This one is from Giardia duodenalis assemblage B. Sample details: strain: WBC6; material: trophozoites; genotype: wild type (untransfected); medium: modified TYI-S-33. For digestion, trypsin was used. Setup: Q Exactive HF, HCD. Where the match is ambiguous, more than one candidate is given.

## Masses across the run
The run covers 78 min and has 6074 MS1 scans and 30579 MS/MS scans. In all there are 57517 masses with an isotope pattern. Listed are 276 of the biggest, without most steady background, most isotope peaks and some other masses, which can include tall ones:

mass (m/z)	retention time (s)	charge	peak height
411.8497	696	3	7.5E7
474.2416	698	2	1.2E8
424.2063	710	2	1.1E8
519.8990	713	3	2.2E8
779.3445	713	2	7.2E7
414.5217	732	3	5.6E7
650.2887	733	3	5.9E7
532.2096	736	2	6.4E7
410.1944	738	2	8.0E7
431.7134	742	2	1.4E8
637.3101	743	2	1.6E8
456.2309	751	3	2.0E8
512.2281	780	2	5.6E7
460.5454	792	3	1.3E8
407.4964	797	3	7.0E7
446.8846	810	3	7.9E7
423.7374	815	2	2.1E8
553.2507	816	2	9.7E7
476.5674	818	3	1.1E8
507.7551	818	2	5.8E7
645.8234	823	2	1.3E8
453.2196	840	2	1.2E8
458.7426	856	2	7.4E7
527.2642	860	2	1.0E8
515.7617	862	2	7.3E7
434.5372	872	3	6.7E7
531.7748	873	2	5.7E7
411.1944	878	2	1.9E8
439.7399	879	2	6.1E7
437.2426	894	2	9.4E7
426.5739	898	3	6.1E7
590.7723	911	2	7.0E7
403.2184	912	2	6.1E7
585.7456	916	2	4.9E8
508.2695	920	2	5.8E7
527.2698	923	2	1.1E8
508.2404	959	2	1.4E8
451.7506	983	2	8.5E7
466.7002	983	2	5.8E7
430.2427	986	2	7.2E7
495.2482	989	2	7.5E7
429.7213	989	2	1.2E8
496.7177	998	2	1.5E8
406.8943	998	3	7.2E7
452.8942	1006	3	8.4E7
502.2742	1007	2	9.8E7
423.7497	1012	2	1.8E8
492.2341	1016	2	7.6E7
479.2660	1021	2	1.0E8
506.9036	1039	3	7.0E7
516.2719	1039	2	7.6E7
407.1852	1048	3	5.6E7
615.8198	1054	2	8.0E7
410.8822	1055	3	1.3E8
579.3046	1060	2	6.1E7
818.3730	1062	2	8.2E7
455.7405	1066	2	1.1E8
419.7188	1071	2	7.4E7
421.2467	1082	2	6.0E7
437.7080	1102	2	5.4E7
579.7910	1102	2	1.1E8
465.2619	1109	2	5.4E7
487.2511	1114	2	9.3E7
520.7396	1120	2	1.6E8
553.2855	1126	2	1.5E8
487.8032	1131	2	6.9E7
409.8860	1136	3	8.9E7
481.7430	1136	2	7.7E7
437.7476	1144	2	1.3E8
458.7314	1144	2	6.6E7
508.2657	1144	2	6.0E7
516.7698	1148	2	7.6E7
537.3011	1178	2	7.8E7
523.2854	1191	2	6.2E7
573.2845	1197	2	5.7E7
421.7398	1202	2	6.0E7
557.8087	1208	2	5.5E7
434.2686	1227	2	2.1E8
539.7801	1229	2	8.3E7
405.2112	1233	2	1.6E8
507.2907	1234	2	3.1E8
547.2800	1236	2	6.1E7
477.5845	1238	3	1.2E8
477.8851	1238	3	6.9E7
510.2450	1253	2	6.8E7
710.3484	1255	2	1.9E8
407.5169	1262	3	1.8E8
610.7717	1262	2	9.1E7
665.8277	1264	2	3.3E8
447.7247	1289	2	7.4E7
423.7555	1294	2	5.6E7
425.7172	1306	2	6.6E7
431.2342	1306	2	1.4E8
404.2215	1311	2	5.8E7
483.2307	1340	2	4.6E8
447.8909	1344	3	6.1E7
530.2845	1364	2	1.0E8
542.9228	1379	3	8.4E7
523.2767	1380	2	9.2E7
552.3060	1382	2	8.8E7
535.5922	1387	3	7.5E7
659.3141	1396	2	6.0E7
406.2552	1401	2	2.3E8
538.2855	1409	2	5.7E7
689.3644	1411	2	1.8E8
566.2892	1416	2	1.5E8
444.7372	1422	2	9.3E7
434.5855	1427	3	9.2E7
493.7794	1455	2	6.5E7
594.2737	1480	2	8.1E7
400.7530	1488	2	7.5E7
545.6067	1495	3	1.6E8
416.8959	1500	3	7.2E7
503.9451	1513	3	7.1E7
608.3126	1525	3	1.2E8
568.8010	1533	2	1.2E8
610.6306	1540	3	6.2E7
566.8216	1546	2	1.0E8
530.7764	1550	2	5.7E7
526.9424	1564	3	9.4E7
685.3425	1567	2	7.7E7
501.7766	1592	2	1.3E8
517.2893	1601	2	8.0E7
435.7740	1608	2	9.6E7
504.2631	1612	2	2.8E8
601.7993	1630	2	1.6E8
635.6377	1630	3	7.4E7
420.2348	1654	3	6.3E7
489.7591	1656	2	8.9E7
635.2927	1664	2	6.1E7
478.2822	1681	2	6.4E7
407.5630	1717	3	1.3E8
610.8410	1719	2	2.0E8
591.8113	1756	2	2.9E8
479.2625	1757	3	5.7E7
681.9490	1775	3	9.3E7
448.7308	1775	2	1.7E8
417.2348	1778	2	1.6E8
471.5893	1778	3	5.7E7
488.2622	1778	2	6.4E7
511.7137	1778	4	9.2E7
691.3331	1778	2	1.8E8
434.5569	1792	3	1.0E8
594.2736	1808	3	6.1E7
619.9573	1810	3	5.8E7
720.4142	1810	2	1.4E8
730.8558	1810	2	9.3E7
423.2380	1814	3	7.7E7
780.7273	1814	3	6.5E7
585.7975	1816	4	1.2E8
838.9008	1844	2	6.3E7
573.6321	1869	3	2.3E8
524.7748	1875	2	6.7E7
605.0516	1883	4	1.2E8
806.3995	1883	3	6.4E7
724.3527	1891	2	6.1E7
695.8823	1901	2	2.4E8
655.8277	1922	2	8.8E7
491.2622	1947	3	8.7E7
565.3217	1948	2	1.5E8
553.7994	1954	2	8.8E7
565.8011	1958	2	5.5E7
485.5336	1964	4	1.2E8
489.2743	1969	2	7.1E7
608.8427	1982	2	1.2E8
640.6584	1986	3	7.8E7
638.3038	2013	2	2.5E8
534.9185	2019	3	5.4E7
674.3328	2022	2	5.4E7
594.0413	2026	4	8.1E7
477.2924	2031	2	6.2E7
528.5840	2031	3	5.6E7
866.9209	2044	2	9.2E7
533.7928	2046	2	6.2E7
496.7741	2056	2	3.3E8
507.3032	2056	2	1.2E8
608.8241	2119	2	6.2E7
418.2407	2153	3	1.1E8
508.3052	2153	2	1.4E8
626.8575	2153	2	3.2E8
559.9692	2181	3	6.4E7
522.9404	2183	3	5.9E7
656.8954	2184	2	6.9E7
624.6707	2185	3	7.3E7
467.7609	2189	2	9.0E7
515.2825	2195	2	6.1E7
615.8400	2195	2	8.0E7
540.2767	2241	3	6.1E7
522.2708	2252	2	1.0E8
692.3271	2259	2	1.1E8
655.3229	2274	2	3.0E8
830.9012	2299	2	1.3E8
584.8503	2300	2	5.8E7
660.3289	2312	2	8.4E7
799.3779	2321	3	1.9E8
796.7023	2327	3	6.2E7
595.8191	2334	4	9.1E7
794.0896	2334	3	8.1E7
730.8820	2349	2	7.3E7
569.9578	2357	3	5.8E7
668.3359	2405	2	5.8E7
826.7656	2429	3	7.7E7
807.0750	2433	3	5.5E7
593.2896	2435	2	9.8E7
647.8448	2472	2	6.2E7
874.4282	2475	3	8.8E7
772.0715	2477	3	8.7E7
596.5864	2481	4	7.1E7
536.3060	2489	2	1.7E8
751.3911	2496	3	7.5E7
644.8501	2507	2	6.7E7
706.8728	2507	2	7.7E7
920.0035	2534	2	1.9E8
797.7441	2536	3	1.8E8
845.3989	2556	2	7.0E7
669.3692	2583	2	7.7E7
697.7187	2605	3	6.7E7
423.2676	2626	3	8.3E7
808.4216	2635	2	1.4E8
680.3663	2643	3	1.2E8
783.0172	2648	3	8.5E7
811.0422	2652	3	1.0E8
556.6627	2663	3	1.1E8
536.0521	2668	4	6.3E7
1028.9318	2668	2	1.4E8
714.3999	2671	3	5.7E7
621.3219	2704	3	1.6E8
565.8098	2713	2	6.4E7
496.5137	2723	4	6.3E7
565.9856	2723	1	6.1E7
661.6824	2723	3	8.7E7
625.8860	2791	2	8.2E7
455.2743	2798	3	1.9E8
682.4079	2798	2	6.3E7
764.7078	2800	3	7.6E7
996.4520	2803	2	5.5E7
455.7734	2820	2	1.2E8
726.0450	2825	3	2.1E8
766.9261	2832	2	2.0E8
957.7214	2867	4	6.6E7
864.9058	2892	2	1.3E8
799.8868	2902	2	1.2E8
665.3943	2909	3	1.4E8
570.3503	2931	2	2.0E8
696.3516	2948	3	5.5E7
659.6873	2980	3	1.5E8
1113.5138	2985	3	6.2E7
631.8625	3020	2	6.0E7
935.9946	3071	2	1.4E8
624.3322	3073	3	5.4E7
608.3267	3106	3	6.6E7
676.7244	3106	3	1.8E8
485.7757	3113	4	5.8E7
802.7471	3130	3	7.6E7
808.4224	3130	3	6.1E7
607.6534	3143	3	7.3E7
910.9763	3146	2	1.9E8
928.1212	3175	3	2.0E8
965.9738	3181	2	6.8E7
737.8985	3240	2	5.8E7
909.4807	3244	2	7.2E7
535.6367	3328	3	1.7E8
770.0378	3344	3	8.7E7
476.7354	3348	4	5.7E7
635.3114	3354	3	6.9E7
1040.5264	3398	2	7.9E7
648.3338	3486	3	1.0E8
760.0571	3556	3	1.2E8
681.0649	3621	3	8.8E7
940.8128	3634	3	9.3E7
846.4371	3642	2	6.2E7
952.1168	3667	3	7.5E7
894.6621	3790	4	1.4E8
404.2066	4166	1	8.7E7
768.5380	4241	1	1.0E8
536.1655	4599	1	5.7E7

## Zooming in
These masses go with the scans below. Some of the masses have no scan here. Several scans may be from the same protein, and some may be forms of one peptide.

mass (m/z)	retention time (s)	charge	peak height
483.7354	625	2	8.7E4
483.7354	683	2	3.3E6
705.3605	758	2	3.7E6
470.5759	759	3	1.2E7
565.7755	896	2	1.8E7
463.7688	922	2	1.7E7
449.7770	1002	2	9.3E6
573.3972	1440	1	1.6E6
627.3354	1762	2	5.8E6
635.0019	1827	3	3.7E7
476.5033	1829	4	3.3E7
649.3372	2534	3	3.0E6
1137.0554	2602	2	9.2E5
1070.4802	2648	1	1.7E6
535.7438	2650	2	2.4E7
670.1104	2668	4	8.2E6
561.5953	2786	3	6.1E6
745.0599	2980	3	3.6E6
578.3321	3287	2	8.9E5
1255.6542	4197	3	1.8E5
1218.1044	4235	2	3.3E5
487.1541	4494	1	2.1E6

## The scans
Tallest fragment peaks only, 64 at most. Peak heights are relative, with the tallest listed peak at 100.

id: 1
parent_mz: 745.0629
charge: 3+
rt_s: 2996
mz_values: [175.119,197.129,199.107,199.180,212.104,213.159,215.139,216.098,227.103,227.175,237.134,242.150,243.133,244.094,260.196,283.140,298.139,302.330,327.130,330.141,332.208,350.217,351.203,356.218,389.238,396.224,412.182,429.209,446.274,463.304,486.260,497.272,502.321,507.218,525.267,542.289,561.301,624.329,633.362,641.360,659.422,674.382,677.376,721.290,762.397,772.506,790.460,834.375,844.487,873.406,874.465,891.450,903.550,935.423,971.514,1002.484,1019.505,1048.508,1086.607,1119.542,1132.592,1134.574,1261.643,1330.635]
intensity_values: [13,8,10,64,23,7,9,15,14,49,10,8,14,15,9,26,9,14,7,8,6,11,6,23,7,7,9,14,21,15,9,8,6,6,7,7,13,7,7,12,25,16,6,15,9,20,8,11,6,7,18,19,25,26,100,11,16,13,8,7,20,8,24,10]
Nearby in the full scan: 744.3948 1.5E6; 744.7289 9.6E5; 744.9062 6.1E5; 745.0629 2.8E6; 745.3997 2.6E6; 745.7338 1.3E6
Ions assigned:
b2	237.13
internal PNA	283.14
b3-H2O	332.21
b3	350.22
internal PNAI	396.22
y4-H2O	429.21
b4	463.30
internal PNAIT	497.27
b6	659.42
y6	721.29
b7	772.51
y7	834.38
b8	903.55
y8	935.42
y9	1048.51
y10	1119.54
y12	1330.64
Leading candidate: HVIIPVLMPNAITLC[Carbamidomethyl]NNEGK
Confidence: near certain, 99%

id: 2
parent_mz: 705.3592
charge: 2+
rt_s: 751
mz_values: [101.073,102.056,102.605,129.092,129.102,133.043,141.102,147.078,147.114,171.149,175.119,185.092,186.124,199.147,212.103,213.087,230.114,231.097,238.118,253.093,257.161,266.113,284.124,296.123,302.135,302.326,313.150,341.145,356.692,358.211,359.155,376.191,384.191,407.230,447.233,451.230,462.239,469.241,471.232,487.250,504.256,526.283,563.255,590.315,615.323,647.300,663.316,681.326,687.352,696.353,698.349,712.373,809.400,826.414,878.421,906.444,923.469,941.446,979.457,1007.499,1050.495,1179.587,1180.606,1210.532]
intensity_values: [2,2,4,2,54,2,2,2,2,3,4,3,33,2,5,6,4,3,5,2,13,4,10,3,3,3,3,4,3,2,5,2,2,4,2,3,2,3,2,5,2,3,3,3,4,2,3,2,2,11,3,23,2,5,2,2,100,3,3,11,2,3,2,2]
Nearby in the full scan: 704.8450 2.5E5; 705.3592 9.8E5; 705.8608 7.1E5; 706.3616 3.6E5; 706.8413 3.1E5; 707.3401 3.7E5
Ions assigned:
a1	102.06
y1	175.12
internal GK	186.12
internal PN	212.10
b2-H2O	213.09
internal TAG	230.11
b2	231.10
internal AGK	257.16
b3-H2O	284.12
b3	302.14
b4-H2O	341.15
y8²⁺	356.69
internal TAGK	358.21
b4	359.16
y4	376.19
y5	447.23
internal PPAAGG	451.23
y10²⁺	462.24
b5-H2O	469.24
b5	487.25
y11²⁺	526.28
y13²⁺	590.32
y7	615.32
b7-NH3	681.33
prec-H2O²⁺	696.35
b7	698.35
y8	712.37
y9-NH3	809.40
y9	826.41
y10-NH3	906.44
y10	923.47
Leading candidate: ETAGKPNPPAAGGSR
Confidence: near certain, 99%

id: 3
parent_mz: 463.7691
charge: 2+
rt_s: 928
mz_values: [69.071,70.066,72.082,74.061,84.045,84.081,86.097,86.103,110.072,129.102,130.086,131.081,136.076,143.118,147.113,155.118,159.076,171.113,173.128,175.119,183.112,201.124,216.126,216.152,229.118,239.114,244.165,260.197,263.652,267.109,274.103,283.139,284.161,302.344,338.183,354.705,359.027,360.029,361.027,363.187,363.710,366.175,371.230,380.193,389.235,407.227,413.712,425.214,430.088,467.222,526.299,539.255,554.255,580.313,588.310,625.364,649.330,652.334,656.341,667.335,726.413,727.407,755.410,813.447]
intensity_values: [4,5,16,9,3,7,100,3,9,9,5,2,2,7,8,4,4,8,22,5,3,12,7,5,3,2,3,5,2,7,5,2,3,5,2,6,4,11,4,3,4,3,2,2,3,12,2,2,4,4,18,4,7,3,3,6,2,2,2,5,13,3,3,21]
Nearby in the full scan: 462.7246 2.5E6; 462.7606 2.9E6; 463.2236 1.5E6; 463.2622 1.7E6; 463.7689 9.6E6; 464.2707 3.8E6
Ions assigned:
imm. V	72.08
imm. T	74.06
imm. E-H2O	84.05
imm. K-NH3	84.08
imm. L/I	86.10
imm. H	110.07
y1-H2O	129.10
y1-NH3	130.09
y1	147.11
a2	173.13
b2-H2O	183.11
b2	201.12
internal HE-CO	239.11
y2	260.20
y4²⁺	263.65
internal HE	267.11
b3-H2O	284.16
internal TVH	338.18
y6-H2O²⁺	354.71
y6²⁺	363.71
internal VHE	366.18
y3-H2O	371.23
internal HEL	380.19
y3	389.24
y7²⁺	407.23
internal STVH	425.21
internal TVHE	467.22
y4	526.30
y5	625.36
b6-H2O	649.33
b6	667.34
y6	726.41
y7	813.45
Leading candidate: ISTVHELK
Confidence: near certain, 99%

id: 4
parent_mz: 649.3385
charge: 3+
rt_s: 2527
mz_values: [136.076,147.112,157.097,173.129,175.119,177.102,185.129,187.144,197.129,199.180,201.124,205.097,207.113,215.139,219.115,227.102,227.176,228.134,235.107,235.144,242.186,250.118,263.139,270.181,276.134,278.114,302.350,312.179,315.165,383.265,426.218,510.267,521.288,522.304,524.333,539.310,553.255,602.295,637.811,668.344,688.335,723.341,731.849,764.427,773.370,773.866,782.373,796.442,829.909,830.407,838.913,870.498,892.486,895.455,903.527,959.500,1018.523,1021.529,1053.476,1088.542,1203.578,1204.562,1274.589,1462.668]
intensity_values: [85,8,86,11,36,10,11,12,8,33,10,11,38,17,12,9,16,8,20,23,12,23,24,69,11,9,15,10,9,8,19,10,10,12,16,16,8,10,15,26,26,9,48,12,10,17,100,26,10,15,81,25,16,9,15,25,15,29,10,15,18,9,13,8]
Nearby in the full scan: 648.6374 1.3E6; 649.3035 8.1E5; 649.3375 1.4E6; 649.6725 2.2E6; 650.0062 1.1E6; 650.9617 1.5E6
Ions assigned:
imm. Y	136.08
b1	157.10
y1	175.12
internal IT-CO	187.14
internal IT-H2O	197.13
internal II-CO	199.18
y3-NH3²⁺	205.10
internal IT	215.14
internal II	227.18
internal IN	228.13
a2	242.19
b2	270.18
y2	312.18
b3	383.27
y3	426.22
y4	539.31
y9²⁺	602.30
y10²⁺	637.81
y5	668.34
y11²⁺	688.34
y12-NH3²⁺	723.34
y12²⁺	731.85
y13-H2O²⁺	773.37
y13-NH3²⁺	773.87
y13²⁺	782.37
y6	796.44
y14-H2O²⁺	829.91
y14-NH3²⁺	830.41
y14²⁺	838.91
y15²⁺	895.46
y7	959.50
y8	1088.54
y9	1203.58
y12	1462.67
Leading candidate: [Carbamyl]-LIITSTADEYKEINHR
Confidence: likely, 70%
Other candidates: [Carbamyl]-LLITSTADEYKEINHR - long shot, 20%

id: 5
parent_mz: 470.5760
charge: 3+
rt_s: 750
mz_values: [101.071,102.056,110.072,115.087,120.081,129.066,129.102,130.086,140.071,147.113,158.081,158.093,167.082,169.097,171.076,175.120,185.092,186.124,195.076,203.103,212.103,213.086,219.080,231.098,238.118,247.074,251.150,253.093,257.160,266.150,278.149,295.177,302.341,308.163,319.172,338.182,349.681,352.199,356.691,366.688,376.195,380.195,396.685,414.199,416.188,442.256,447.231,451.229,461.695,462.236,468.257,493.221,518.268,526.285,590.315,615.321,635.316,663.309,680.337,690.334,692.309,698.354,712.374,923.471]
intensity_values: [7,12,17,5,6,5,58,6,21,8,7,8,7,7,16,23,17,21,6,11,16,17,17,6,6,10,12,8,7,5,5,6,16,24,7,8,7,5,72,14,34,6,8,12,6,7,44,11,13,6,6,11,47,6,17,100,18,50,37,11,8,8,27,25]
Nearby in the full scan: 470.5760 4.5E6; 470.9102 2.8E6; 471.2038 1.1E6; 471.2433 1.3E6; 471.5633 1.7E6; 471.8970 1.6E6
The same neutral mass as scan 2, at another charge and at about the same time. Shared peaks include that scan's y5, y7, y8, y8²⁺, y10, y10²⁺, y11²⁺ and y13²⁺.
Ions assigned:
internal AG-CO	101.07
a1	102.06
internal AG	129.07
y1-NH3	158.09
internal PA	169.10
y1	175.12
internal GK	186.12
a2	203.10
internal PN	212.10
b2-H2O	213.09
b2	231.10
internal AGK	257.16
internal PPA	266.15
y7²⁺	308.16
y3	319.17
b7²⁺	349.68
y8²⁺	356.69
y4	376.20
internal NPPA	380.20
y5	447.23
internal PPAAGG	451.23
y10²⁺	462.24
y6	518.27
y11²⁺	526.29
y13²⁺	590.32
y7	615.32
b7-H2O	680.34
b7	698.35
y8	712.37
y10	923.47
Leading candidate: ETAGKPNPPAAGGSR
Confidence: near certain, 99%

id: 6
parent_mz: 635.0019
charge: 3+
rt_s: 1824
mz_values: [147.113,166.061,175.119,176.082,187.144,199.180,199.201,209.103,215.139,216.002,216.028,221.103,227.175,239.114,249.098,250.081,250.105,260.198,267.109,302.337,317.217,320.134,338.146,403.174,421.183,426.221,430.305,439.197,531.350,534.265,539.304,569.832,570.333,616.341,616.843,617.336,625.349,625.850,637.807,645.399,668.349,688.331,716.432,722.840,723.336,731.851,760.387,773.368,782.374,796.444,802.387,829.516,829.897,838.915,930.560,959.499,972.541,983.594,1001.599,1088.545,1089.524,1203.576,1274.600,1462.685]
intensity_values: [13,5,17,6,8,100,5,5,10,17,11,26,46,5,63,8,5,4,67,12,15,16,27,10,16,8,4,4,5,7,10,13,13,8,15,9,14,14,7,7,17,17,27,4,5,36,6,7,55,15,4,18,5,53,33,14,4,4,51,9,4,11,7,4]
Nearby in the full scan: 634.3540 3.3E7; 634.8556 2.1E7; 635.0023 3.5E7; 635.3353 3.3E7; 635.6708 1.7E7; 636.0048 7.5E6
Ions assigned:
y1	175.12
internal IT-CO	187.14
a2	199.18
internal IT	215.14
b2	227.18
y3	426.22
y4	539.30
y10²⁺	637.81
y5	668.35
y11²⁺	688.33
y12-H2O²⁺	722.84
y12-NH3²⁺	723.34
y12²⁺	731.85
y13-H2O²⁺	773.37
y13²⁺	782.37
y6	796.44
y14²⁺	838.92
y7	959.50
y8	1088.55
y9	1203.58
y10	1274.60
y12	1462.69
Leading candidate: LIITSTADEYKEINHR
Confidence: likely, 70%
Other candidates: LLITSTADEYKEINHR - long shot, 30%
Further peaks fit a co-eluting peptide: EHATLANTLGIK (2+, m/z 634.35): y1 147.11, y2 260.20, b2 267.11, y3 317.22, b3 338.15, y4 430.31, b4 439.20, y5 531.35, y7 716.43, y8 829.52, y9 930.56, y10 1001.60

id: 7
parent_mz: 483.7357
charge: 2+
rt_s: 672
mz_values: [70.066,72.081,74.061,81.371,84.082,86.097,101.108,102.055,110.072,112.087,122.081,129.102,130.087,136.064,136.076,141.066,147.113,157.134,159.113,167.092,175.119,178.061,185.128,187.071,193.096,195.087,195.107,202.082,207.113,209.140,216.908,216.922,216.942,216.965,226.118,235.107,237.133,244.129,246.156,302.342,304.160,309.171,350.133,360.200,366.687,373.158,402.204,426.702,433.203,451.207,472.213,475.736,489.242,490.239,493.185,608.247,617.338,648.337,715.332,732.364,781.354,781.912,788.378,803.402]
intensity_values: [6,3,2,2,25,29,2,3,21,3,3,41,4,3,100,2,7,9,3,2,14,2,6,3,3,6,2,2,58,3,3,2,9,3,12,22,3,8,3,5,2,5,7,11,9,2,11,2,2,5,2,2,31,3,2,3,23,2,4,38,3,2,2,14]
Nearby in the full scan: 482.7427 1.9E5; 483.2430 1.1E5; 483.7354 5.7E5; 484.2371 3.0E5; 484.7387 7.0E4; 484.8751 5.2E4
Ions assigned:
imm. K-NH3	84.08
imm. K	101.11
imm. E	102.06
imm. R-NH3	112.09
imm. Y	136.08
y1	175.12
internal AD	187.07
a2	207.11
b2	235.11
internal DK	244.13
y2	246.16
y5²⁺	309.17
b3	350.13
y3	360.20
y6²⁺	366.69
y7²⁺	402.20
y4-NH3	472.21
y4	489.24
y5	617.34
y6-NH3	715.33
y6	732.36
y7	803.40
Leading candidate: YADKENAR
Confidence: near certain, 99%

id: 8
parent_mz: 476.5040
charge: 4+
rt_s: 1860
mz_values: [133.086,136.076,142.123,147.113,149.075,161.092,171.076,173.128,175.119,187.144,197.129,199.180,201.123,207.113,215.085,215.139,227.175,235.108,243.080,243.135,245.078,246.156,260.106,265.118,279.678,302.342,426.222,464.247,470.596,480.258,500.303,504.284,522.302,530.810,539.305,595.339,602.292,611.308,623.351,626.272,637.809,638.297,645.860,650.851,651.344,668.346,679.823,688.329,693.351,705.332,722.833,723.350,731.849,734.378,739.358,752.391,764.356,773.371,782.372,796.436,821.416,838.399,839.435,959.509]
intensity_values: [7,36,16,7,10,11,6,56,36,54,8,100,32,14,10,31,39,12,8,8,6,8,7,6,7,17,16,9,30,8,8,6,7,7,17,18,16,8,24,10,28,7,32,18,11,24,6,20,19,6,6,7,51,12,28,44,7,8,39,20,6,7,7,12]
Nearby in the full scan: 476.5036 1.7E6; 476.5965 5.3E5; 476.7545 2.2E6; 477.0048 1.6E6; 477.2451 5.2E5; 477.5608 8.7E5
Ions assigned:
imm. Y	136.08
y1	175.12
internal IT-CO	187.14
internal IT-H2O	197.13
a2	199.18
internal IT	215.14
b2	227.18
internal EI	243.14
internal DE	245.08
y3	426.22
y7²⁺	480.26
y4	539.31
y9²⁺	602.29
y10²⁺	637.81
y5	668.35
y11-NH3²⁺	679.82
y11²⁺	688.33
y12-H2O²⁺	722.83
y12²⁺	731.85
y13-H2O²⁺	773.37
y13²⁺	782.37
y6	796.44
y7	959.51
Leading candidate: LIITSTADEYKEINHR
Confidence: likely, 70%
Other candidates: LLITSTADEYKEINHR - long shot, 30%

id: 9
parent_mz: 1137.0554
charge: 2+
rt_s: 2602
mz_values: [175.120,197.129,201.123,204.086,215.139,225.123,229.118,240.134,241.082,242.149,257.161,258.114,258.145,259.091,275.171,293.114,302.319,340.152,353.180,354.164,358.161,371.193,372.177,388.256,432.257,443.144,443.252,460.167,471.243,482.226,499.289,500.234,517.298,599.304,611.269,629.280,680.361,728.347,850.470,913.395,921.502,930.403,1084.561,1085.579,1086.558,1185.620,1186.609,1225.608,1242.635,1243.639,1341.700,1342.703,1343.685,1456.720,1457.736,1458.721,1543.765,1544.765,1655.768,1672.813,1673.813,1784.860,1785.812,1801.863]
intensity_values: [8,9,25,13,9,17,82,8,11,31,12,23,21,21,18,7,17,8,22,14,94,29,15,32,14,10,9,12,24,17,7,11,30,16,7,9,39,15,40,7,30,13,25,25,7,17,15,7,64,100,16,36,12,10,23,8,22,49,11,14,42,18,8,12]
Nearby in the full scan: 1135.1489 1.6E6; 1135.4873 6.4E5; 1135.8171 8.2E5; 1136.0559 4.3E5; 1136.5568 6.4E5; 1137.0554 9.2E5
Ions assigned:
a2	201.12
b2	229.12
internal EE-H2O	241.08
internal LQ	242.15
y2-H2O	257.16
y2-NH3	258.15
internal EE	259.09
y2	275.17
internal YE	293.11
b3-H2O	340.15
internal ELQ-H2O	353.18
internal EEL-H2O	354.16
b3	358.16
internal ELQ	371.19
internal EEL	372.18
y3	388.26
a4	443.25
internal QESD	460.17
b4	471.24
y4-H2O	499.29
internal EELQ	500.23
y4	517.30
b5	599.30
y5	680.36
b6	728.35
y7	850.47
y8	921.50
b8	930.40
y9	1084.56
y10	1185.62
y11-NH3	1225.61
y11	1242.64
y11+i	1243.64
y12	1341.70
y12+i	1342.70
y13	1456.72
y13+i	1457.74
y14	1543.77
y14+i	1544.77
y15-NH3	1655.77
y15	1672.81
y15+i	1673.81
Leading candidate: VEELQESDVGTYAGLYELQK at M+2
Confidence: near certain, 99%

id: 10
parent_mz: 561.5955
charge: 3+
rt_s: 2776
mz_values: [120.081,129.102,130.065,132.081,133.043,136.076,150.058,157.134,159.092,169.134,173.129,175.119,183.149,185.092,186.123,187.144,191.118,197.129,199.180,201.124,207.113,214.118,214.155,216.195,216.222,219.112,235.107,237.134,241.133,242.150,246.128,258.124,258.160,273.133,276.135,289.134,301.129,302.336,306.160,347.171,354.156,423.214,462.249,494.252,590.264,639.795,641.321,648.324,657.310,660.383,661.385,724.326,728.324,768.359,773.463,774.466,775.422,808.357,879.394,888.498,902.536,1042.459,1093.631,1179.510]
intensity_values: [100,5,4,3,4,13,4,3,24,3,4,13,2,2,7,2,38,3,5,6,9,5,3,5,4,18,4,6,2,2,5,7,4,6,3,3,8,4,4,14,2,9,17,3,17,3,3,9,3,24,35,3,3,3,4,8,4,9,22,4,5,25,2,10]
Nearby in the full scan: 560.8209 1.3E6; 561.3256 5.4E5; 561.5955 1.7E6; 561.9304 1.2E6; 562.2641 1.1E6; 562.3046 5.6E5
Ions assigned:
imm. F	120.08
imm. C(cam)	133.04
imm. Y	136.08
imm. W	159.09
y1	175.12
a2	191.12
internal YA-CO	207.11
b2	219.11
internal YA	235.11
internal VH	237.13
internal AW	258.12
internal HY-CO	273.13
y2-NH3	289.13
internal HY	301.13
y2	306.16
internal WVH	423.21
y4	462.25
internal AWVH	494.25
y9²⁺	590.26
y10²⁺	639.80
b5	641.32
y5	648.32
y11-NH3²⁺	724.33
y12²⁺	768.36
y6	808.36
y7	879.39
y8	1042.46
y9	1179.51
Leading candidate: FAWVHYAC[Carbamidomethyl]WGVMR
Confidence: near certain, 99%

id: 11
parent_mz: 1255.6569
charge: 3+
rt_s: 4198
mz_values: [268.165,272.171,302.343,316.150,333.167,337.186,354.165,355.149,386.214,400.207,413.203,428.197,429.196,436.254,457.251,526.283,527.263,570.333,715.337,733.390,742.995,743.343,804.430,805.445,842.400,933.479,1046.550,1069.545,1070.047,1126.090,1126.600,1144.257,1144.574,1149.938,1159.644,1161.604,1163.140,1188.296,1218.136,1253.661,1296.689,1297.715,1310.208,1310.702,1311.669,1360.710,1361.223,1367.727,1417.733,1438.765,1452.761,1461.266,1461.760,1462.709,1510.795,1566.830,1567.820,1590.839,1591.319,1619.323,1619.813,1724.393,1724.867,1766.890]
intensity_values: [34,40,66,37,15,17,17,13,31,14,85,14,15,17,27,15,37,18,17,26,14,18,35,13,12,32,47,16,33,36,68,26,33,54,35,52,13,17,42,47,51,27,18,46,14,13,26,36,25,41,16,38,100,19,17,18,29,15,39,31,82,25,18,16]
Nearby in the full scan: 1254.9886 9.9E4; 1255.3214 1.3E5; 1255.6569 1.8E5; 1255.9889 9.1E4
Ions assigned:
internal PIG	268.17
y2	272.17
b3	316.15
y3	386.21
b4	413.20
internal PIGC[Carbamidomethyl]	428.20
y4	457.25
b5	526.28
internal PIGC[Carbamidomethyl]V	527.26
y5	570.33
a7	715.34
y6	733.39
b7	743.34
y7	804.43
b8	842.40
y8	933.48
y9	1046.55
y19²⁺	1069.55
y19²⁺+i	1070.05
y20²⁺	1126.09
y20²⁺+i	1126.60
y32³⁺	1149.94
y10	1159.64
y21²⁺	1161.60
y22²⁺	1218.14
y23²⁺	1253.66
y11	1296.69
y24²⁺	1310.21
y24²⁺+i	1310.70
y25²⁺	1360.71
y25²⁺+i	1361.22
y12	1367.73
y26²⁺	1417.73
y13	1438.77
y27-NH3²⁺	1452.76
y27²⁺	1461.27
y27²⁺+i	1461.76
y28²⁺	1510.80
y14	1566.83
y14+i	1567.82
y29²⁺	1590.84
y30²⁺	1619.32
y30²⁺+i	1619.81
y32²⁺	1724.39
Leading candidate: SDLPIGC[Carbamidomethyl]VSNTLALALNEQSLQAAHLLEAYLANPR at M+2
Confidence: near certain, 99%

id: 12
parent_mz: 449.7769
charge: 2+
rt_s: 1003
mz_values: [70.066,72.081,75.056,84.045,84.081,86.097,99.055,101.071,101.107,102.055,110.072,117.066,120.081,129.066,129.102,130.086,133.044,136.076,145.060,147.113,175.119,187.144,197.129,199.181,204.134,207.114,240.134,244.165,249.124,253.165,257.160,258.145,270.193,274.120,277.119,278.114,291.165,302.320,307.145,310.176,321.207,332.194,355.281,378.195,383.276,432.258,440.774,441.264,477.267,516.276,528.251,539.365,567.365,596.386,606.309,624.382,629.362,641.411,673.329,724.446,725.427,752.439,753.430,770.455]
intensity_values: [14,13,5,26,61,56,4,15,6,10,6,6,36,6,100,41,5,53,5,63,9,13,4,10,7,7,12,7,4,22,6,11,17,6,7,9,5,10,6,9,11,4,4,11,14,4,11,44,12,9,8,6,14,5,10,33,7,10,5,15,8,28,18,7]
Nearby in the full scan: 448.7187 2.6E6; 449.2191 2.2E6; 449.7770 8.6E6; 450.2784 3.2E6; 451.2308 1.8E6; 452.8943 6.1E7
Ions assigned:
imm. P	70.07
imm. Q-NH3	84.05
imm. K-NH3	84.08
imm. L/I	86.10
imm. Q	101.07
imm. K	101.11
y1-H2O	129.10
y1-NH3	130.09
y1	147.11
b2-NH3	253.17
y2-H2O	257.16
y2-NH3	258.15
b2	270.19
y3	332.19
a3	355.28
b3	383.28
prec-H2O²⁺	440.77
prec-NH3²⁺	441.26
y5	516.28
a5	539.37
b5	567.37
a6	596.39
b6	624.38
y6	629.36
a7	724.45
b7	752.44
Leading candidate: IRLPSGQK
Confidence: near certain, 99%

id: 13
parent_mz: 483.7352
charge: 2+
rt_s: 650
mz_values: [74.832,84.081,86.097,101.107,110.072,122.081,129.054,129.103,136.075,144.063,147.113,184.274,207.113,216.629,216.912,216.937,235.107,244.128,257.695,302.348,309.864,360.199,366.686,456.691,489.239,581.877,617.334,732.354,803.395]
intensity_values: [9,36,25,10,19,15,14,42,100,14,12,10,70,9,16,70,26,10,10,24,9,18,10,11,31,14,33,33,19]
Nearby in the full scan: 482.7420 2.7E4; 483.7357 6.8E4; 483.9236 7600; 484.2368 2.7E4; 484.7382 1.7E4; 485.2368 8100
Same precursor as scan 7 and at about the same time. Recurring here: scan 7's b2, y3, y4, y5, y6, y6²⁺ and y7.
Ions assigned:
imm. K-NH3	84.08
imm. K	101.11
imm. Y	136.08
a2	207.11
b2	235.11
internal DK	244.13
y3	360.20
y6²⁺	366.69
y4	489.24
y5	617.33
y6	732.35
y7	803.40
Leading candidate: YADKENAR
Confidence: near certain, 99%

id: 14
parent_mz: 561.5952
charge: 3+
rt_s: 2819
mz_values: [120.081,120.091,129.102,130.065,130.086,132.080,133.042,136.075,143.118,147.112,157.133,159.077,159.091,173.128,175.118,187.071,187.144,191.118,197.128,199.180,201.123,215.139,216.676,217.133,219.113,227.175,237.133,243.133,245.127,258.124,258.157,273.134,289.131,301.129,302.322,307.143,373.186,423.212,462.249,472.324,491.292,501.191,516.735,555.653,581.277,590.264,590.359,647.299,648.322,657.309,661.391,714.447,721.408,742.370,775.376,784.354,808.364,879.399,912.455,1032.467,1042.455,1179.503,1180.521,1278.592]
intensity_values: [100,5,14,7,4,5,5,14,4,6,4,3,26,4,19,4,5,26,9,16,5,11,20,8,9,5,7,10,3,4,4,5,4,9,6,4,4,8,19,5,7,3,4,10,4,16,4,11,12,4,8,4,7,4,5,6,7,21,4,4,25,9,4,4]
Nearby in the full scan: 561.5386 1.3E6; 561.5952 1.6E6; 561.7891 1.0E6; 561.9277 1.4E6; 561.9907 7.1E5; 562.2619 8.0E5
Same precursor as scan 10. The peaks in common include that scan's y1, y4, y5, y6, y7, y8, y9 and y9²⁺.
Ions assigned:
imm. F	120.08
imm. C(cam)	133.04
imm. Y	136.08
imm. W	159.09
y1	175.12
a2	191.12
b2	219.11
internal VH	237.13
internal AW	258.12
internal HY-CO	273.13
y2-NH3	289.13
internal HY	301.13
internal WVH	423.21
y4	462.25
y9²⁺	590.26
y5	648.32
y6	808.36
y7	879.40
y8	1042.46
y9	1179.50
y10	1278.59
Leading candidate: FAWVHYAC[Carbamidomethyl]WGVMR
Confidence: near certain, 99%

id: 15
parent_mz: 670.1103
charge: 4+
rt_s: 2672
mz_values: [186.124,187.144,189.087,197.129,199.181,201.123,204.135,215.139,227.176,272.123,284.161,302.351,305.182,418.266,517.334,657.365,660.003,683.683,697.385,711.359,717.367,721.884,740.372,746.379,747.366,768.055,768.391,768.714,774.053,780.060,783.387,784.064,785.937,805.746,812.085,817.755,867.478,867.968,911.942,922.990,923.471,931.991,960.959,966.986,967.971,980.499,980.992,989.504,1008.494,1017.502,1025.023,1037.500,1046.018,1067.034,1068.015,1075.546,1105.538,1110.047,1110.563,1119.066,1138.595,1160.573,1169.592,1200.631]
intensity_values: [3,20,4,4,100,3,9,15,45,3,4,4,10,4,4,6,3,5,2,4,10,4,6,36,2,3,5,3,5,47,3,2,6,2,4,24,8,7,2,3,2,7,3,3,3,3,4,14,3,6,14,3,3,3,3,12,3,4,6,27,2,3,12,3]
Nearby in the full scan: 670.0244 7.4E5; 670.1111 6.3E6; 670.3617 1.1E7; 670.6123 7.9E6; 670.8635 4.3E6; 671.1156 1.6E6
Ions assigned:
y2-H2O	186.12
internal IT-CO	187.14
internal TS	189.09
internal IT-H2O	197.13
a2	199.18
y4-NH3²⁺	201.12
y2	204.14
internal IT	215.14
b2	227.18
y3	305.18
y4	418.27
y5	517.33
y11²⁺	657.37
y16³⁺	660.00
y17³⁺	683.68
y18³⁺	717.37
y12²⁺	721.88
y19³⁺	746.38
y20³⁺	780.06
y13²⁺	785.94
y21³⁺	817.76
y14²⁺	867.48
y15-H2O²⁺	922.99
y15-NH3²⁺	923.47
y15²⁺	931.99
y16-H2O²⁺	980.50
y16-NH3²⁺	980.99
y16²⁺	989.50
y17²⁺	1025.02
y18-NH3²⁺	1067.03
y18²⁺	1075.55
y19-H2O²⁺	1110.05
y19²⁺	1119.07
y20-H2O²⁺	1160.57
y20²⁺	1169.59
Leading candidate: LIITSTADEYKEINHRFEVLTGK
Confidence: likely, 70%
Other candidates: LLITSTADEYKEINHRFEVLTGK - long shot, 30%

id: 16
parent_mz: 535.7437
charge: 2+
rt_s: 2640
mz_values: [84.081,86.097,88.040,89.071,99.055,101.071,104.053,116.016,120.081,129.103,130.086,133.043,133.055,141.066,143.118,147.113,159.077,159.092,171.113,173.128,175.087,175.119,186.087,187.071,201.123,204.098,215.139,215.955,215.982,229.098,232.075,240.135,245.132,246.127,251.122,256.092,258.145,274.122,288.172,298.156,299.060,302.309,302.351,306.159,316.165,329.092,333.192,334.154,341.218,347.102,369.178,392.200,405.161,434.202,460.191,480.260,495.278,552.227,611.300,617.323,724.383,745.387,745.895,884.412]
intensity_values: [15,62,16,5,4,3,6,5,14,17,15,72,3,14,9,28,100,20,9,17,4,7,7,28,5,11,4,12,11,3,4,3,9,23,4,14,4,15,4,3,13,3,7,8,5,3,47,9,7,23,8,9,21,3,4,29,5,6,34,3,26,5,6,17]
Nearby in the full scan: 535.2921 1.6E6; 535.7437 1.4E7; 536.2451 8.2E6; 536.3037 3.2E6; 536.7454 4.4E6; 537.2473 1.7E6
Ions assigned:
imm. K-NH3	84.08
imm. L/I	86.10
a1	88.04
imm. M	104.05
imm. F	120.08
y1-H2O	129.10
y1-NH3	130.09
imm. C(cam)	133.04
y1	147.11
a2	159.08
imm. W	159.09
b2	187.07
internal AC[Carbamidomethyl]	232.08
internal LM	245.13
internal C[Carbamidomethyl]L-CO	246.13
internal C[Carbamidomethyl]L	274.12
internal FW-CO	306.16
y2-NH3	316.17
b3-H2O	329.09
y2	333.19
internal FW	334.15
b3	347.10
internal LMF	392.20
internal C[Carbamidomethyl]LM	405.16
y6-NH3²⁺	434.20
b4	460.19
y3	480.26
internal C[Carbamidomethyl]LMF	552.23
y4	611.30
y5	724.38
y6	884.41
Leading candidate: DAC[Carbamidomethyl]LMFWK
Confidence: near certain, 99%

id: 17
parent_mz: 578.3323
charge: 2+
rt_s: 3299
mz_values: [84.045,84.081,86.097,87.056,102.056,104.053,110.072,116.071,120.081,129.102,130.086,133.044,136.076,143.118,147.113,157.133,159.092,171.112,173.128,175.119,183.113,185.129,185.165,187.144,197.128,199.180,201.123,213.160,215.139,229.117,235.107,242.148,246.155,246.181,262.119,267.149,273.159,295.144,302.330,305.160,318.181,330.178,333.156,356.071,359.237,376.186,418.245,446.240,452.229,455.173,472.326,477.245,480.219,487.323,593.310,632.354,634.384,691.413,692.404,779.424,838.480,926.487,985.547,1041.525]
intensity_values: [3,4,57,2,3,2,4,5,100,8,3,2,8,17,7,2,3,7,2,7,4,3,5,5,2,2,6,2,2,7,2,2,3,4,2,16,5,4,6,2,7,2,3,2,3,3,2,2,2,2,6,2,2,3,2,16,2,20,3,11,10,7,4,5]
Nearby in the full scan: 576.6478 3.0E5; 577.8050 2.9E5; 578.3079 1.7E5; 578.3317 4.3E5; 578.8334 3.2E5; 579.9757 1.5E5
Ions assigned:
imm. K-NH3	84.08
imm. L/I	86.10
imm. F	120.08
y1-H2O	129.10
y1-NH3	130.09
a2	143.12
y1	147.11
internal AI-CO	157.13
b2	171.11
internal AI	185.13
internal IV-CO	185.17
internal IV	213.16
internal GAI	242.15
y2	246.18
internal GFG	262.12
internal FF-CO	267.15
internal FF	295.14
b3	318.18
internal GFGA	333.16
y5	487.32
y7	691.41
y8	838.48
y9	985.55
Leading candidate: GLFFGFGAIVK
Confidence: near certain, 99%

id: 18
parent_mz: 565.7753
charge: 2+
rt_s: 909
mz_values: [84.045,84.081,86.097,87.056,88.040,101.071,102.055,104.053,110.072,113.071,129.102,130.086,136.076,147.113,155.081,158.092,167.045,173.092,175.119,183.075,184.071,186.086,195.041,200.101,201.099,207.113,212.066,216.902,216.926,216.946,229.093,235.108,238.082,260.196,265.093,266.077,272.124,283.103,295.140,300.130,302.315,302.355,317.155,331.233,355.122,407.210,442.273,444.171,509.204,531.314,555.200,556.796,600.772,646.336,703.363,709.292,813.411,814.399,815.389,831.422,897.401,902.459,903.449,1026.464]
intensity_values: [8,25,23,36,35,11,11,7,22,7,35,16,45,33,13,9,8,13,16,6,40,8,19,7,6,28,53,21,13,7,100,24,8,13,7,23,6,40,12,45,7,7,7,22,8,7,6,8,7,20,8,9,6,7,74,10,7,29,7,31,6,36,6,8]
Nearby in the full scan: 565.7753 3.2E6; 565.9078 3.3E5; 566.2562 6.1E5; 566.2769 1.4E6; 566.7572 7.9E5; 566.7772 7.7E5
Ions assigned:
imm. E-H2O	84.05
imm. K-NH3	84.08
imm. L/I	86.10
a1	87.06
imm. D	88.04
imm. Q	101.07
imm. E	102.06
y1-H2O	129.10
y1-NH3	130.09
y1	147.11
internal NA-CO	158.09
internal NA	186.09
internal AQ	200.10
a2	201.10
b2-NH3	212.07
b2	229.09
y2	260.20
internal AEA	272.12
b3-NH3	283.10
b3	300.13
y3	331.23
y8-H2O²⁺	407.21
y5	531.31
y6	646.34
y7	703.36
y8-H2O	813.41
y8-NH3	814.40
y8	831.42
y9	902.46
Leading candidate: NNAQGDAEALK
Confidence: near certain, 99%

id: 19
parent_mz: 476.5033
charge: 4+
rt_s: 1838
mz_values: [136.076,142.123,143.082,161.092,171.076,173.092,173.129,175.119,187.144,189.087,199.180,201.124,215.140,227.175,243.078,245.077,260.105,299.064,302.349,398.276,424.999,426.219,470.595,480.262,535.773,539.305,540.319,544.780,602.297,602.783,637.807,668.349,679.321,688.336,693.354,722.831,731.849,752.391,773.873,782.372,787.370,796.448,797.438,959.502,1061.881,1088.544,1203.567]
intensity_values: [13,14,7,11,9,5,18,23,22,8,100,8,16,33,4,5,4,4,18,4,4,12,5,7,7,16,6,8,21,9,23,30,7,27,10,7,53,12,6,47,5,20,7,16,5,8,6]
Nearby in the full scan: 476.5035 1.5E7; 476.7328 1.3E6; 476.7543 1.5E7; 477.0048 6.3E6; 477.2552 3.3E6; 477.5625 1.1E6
Ions assigned:
imm. Y	136.08
internal TS-CO	161.09
internal TS-H2O	171.08
internal TA	173.09
y1	175.12
internal IT-CO	187.14
internal TS	189.09
a2	199.18
internal IT	215.14
b2	227.18
internal DE	245.08
y3	426.22
y7²⁺	480.26
y8-H2O²⁺	535.77
y4	539.31
y8²⁺	544.78
y9²⁺	602.30
y10²⁺	637.81
y5	668.35
y11-H2O²⁺	679.32
y11²⁺	688.34
y12-H2O²⁺	722.83
y12²⁺	731.85
y13-NH3²⁺	773.87
y13²⁺	782.37
y6	796.45
b8-H2O	797.44
y7	959.50
y8	1088.54
y9	1203.57
Leading candidate: LIITSTADEYKEINHR
Confidence: likely, 70%
Other candidates: LLITSTADEYKEINHR - long shot, 30%

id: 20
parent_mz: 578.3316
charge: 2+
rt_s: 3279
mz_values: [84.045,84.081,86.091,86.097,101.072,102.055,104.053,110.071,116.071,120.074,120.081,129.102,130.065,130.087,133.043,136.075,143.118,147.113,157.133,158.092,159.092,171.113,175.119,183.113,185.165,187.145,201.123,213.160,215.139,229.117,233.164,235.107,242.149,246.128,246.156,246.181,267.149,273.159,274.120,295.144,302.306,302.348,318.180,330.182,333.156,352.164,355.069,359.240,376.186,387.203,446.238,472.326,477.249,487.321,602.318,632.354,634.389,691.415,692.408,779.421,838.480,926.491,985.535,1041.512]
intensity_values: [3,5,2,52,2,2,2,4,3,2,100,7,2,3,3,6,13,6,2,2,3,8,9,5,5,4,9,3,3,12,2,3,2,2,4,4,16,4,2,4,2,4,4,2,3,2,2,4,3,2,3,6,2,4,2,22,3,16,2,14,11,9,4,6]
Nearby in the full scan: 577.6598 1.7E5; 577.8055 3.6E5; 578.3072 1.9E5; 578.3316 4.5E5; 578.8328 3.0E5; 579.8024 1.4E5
The same precursor as scan 17 and at about the same time. The peaks in common include scan 17's b2, b3, y1, y2, y5, y7 and y8.
Ions assigned:
imm. K-NH3	84.08
imm. L/I	86.10
imm. F	120.08
y1-H2O	129.10
y1-NH3	130.09
a2	143.12
y1	147.11
b2	171.11
internal IV-CO	185.17
internal IV	213.16
internal GAI	242.15
y2	246.18
internal FF-CO	267.15
internal FF	295.14
b3	318.18
internal GFGA	333.16
internal FFG	352.16
y5	487.32
y6	634.39
y7	691.42
y8	838.48
Leading candidate: GLFFGFGAIVK
Confidence: near certain, 99%

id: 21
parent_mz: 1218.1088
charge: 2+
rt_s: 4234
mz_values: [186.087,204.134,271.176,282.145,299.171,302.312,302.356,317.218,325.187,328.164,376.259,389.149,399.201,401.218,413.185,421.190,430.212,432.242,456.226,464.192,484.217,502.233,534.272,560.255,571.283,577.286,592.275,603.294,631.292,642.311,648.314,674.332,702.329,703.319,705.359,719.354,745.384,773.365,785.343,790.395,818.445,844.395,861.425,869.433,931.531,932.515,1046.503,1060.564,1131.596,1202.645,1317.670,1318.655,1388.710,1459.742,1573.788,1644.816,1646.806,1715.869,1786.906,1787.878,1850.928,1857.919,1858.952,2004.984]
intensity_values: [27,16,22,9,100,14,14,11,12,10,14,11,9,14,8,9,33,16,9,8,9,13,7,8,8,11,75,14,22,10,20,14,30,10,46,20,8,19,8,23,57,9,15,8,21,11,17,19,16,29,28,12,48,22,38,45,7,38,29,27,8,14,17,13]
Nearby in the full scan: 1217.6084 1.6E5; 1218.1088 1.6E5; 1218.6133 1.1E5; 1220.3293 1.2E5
Ions assigned:
b2	186.09
y2	204.13
a3	271.18
b3-NH3	282.15
b3	299.17
y3	317.22
internal AAAN	328.16
internal IC[Carbamidomethyl]D	389.15
b4-NH3	413.19
internal MFAA	421.19
b4	430.21
y4	432.24
internal LIC[Carbamidomethyl]D	502.23
b5-NH3	560.26
b5	577.29
y5	592.28
b6-NH3	631.29
b6	648.31
b7-NH3	702.33
y6	705.36
b7	719.35
b8-NH3	773.37
b8	790.40
y7	818.45
b9-NH3	844.40
b9	861.43
y8	931.53
b11	1046.50
y9	1060.56
y10	1131.60
y11	1202.65
y12	1317.67
y13	1388.71
y14	1459.74
y15	1573.79
y16	1644.82
y17	1715.87
y18	1786.91
y19	1857.92
y20	2004.98
Leading candidate: NALMFAAAANAADAAEILIC[Carbamidomethyl]DLGK at M+1
Confidence: near certain, 99%

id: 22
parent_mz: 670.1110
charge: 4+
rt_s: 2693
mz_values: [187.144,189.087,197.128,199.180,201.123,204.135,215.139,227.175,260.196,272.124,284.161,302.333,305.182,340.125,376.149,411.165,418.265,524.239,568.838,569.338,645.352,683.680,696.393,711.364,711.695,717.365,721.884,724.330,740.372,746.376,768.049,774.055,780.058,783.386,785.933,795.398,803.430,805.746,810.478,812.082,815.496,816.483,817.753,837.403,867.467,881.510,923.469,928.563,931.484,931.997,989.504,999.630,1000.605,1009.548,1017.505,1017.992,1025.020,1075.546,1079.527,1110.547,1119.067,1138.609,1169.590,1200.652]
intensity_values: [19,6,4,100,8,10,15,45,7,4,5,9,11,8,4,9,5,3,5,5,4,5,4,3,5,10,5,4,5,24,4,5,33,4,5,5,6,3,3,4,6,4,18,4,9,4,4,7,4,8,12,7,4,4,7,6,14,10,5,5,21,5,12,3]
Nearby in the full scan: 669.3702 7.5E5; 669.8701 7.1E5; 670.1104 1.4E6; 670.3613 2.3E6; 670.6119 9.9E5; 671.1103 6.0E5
Ions assigned:
internal IT-CO	187.14
internal TS	189.09
internal IT-H2O	197.13
a2	199.18
y4-NH3²⁺	201.12
y2	204.14
internal IT	215.14
b2	227.18
y3	305.18
y4	418.27
y17³⁺	683.68
y18³⁺	717.37
y12²⁺	721.88
y19³⁺	746.38
y20³⁺	780.06
y13²⁺	785.93
y21³⁺	817.75
y14²⁺	867.47
y15-NH3²⁺	923.47
y15²⁺	932.00
y16²⁺	989.50
y17²⁺	1025.02
y18²⁺	1075.55
y19-NH3²⁺	1110.55
y19²⁺	1119.07
y20²⁺	1169.59
y10	1200.65
Leading candidate: LIITSTADEYKEINHRFEVLTGK
Confidence: likely, 70%
Other candidates: LLITSTADEYKEINHRFEVLTGK - long shot, 30%

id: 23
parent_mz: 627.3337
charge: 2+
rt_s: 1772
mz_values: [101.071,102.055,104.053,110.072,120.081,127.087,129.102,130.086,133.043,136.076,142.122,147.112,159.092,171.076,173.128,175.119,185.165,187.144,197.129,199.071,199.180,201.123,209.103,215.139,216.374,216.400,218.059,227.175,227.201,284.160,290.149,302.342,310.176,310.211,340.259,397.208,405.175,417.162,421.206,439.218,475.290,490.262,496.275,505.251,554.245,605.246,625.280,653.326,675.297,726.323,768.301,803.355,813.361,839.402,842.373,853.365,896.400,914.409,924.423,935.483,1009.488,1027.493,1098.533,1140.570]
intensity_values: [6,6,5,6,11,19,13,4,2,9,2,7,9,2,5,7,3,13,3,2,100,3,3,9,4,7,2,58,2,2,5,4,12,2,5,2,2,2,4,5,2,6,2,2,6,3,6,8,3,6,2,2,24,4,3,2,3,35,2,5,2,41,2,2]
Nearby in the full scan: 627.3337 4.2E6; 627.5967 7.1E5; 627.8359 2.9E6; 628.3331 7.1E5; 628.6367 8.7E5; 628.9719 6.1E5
Ions assigned:
imm. E	102.06
y1-H2O	129.10
y1-NH3	130.09
imm. Y	136.08
y1	147.11
internal IT-CO	187.14
internal IT-H2O	197.13
a2	199.18
internal IT	215.14
b2	227.18
y2	310.18
b3	340.26
internal TADE	417.16
y3-H2O	421.21
y3	439.22
y4	554.25
y5	625.28
y6	726.32
y7	813.36
y8-H2O	896.40
y8	914.41
y9-H2O	1009.49
y9	1027.49
y10	1140.57
Leading candidate: LIITSTADEYK
Confidence: likely, 70%
Other candidates: LLITSTADEYK - long shot, 30%

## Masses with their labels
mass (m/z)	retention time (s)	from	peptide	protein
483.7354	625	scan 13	YADKENAR	Alpha-11 giardin (A0A132NUX2)
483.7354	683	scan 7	YADKENAR	Alpha-11 giardin (A0A132NUX2)
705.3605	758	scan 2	ETAGKPNPPAAGGSR	-
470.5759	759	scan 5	ETAGKPNPPAAGGSR	-
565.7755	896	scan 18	NNAQGDAEALK	-
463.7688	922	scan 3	ISTVHELK	-
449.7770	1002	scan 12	IRLPSGQK	-
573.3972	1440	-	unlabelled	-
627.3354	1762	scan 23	LIITSTADEYK (I or L uncertain)	Alpha-11 giardin (A0A132NUX2)
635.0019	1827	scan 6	LIITSTADEYKEINHR (I or L uncertain)	Alpha-11 giardin (A0A132NUX2)
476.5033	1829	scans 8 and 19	LIITSTADEYKEINHR (I or L uncertain)	Alpha-11 giardin (A0A132NUX2)
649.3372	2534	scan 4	[Carbamyl]-LIITSTADEYKEINHR (I or L uncertain)	Alpha-11 giardin (A0A132NUX2)
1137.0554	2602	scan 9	VEELQESDVGTYAGLYELQK at M+2	-
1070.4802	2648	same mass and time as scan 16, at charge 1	DAC[Carbamidomethyl]LMFWK	Alpha-11 giardin (A0A132NUX2)
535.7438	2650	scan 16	DAC[Carbamidomethyl]LMFWK	Alpha-11 giardin (A0A132NUX2)
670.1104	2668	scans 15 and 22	LIITSTADEYKEINHRFEVLTGK (I or L uncertain)	Alpha-11 giardin (A0A132NUX2)
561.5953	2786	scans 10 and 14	FAWVHYAC[Carbamidomethyl]WGVMR	Alpha-11 giardin (A0A132NUX2)
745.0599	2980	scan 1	HVIIPVLMPNAITLC[Carbamidomethyl]NNEGK	-
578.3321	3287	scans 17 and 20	GLFFGFGAIVK	-
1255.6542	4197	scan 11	SDLPIGC[Carbamidomethyl]VSNTLALALNEQSLQAAHLLEAYLANPR at M+2	-
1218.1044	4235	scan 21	NALMFAAAANAADAAEILIC[Carbamidomethyl]DLGK at M+1	-
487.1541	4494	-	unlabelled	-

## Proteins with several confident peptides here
- Scans 4, 6, 7, 8, 10, 13, 14, 15, 16, 19, 22 and 23: 6 peptides of Alpha-11 giardin (QR46_2509, A0A132NUX2). These scans cover residues 178-200, 210-217, 266-278 and 297-304 of its 307 residues.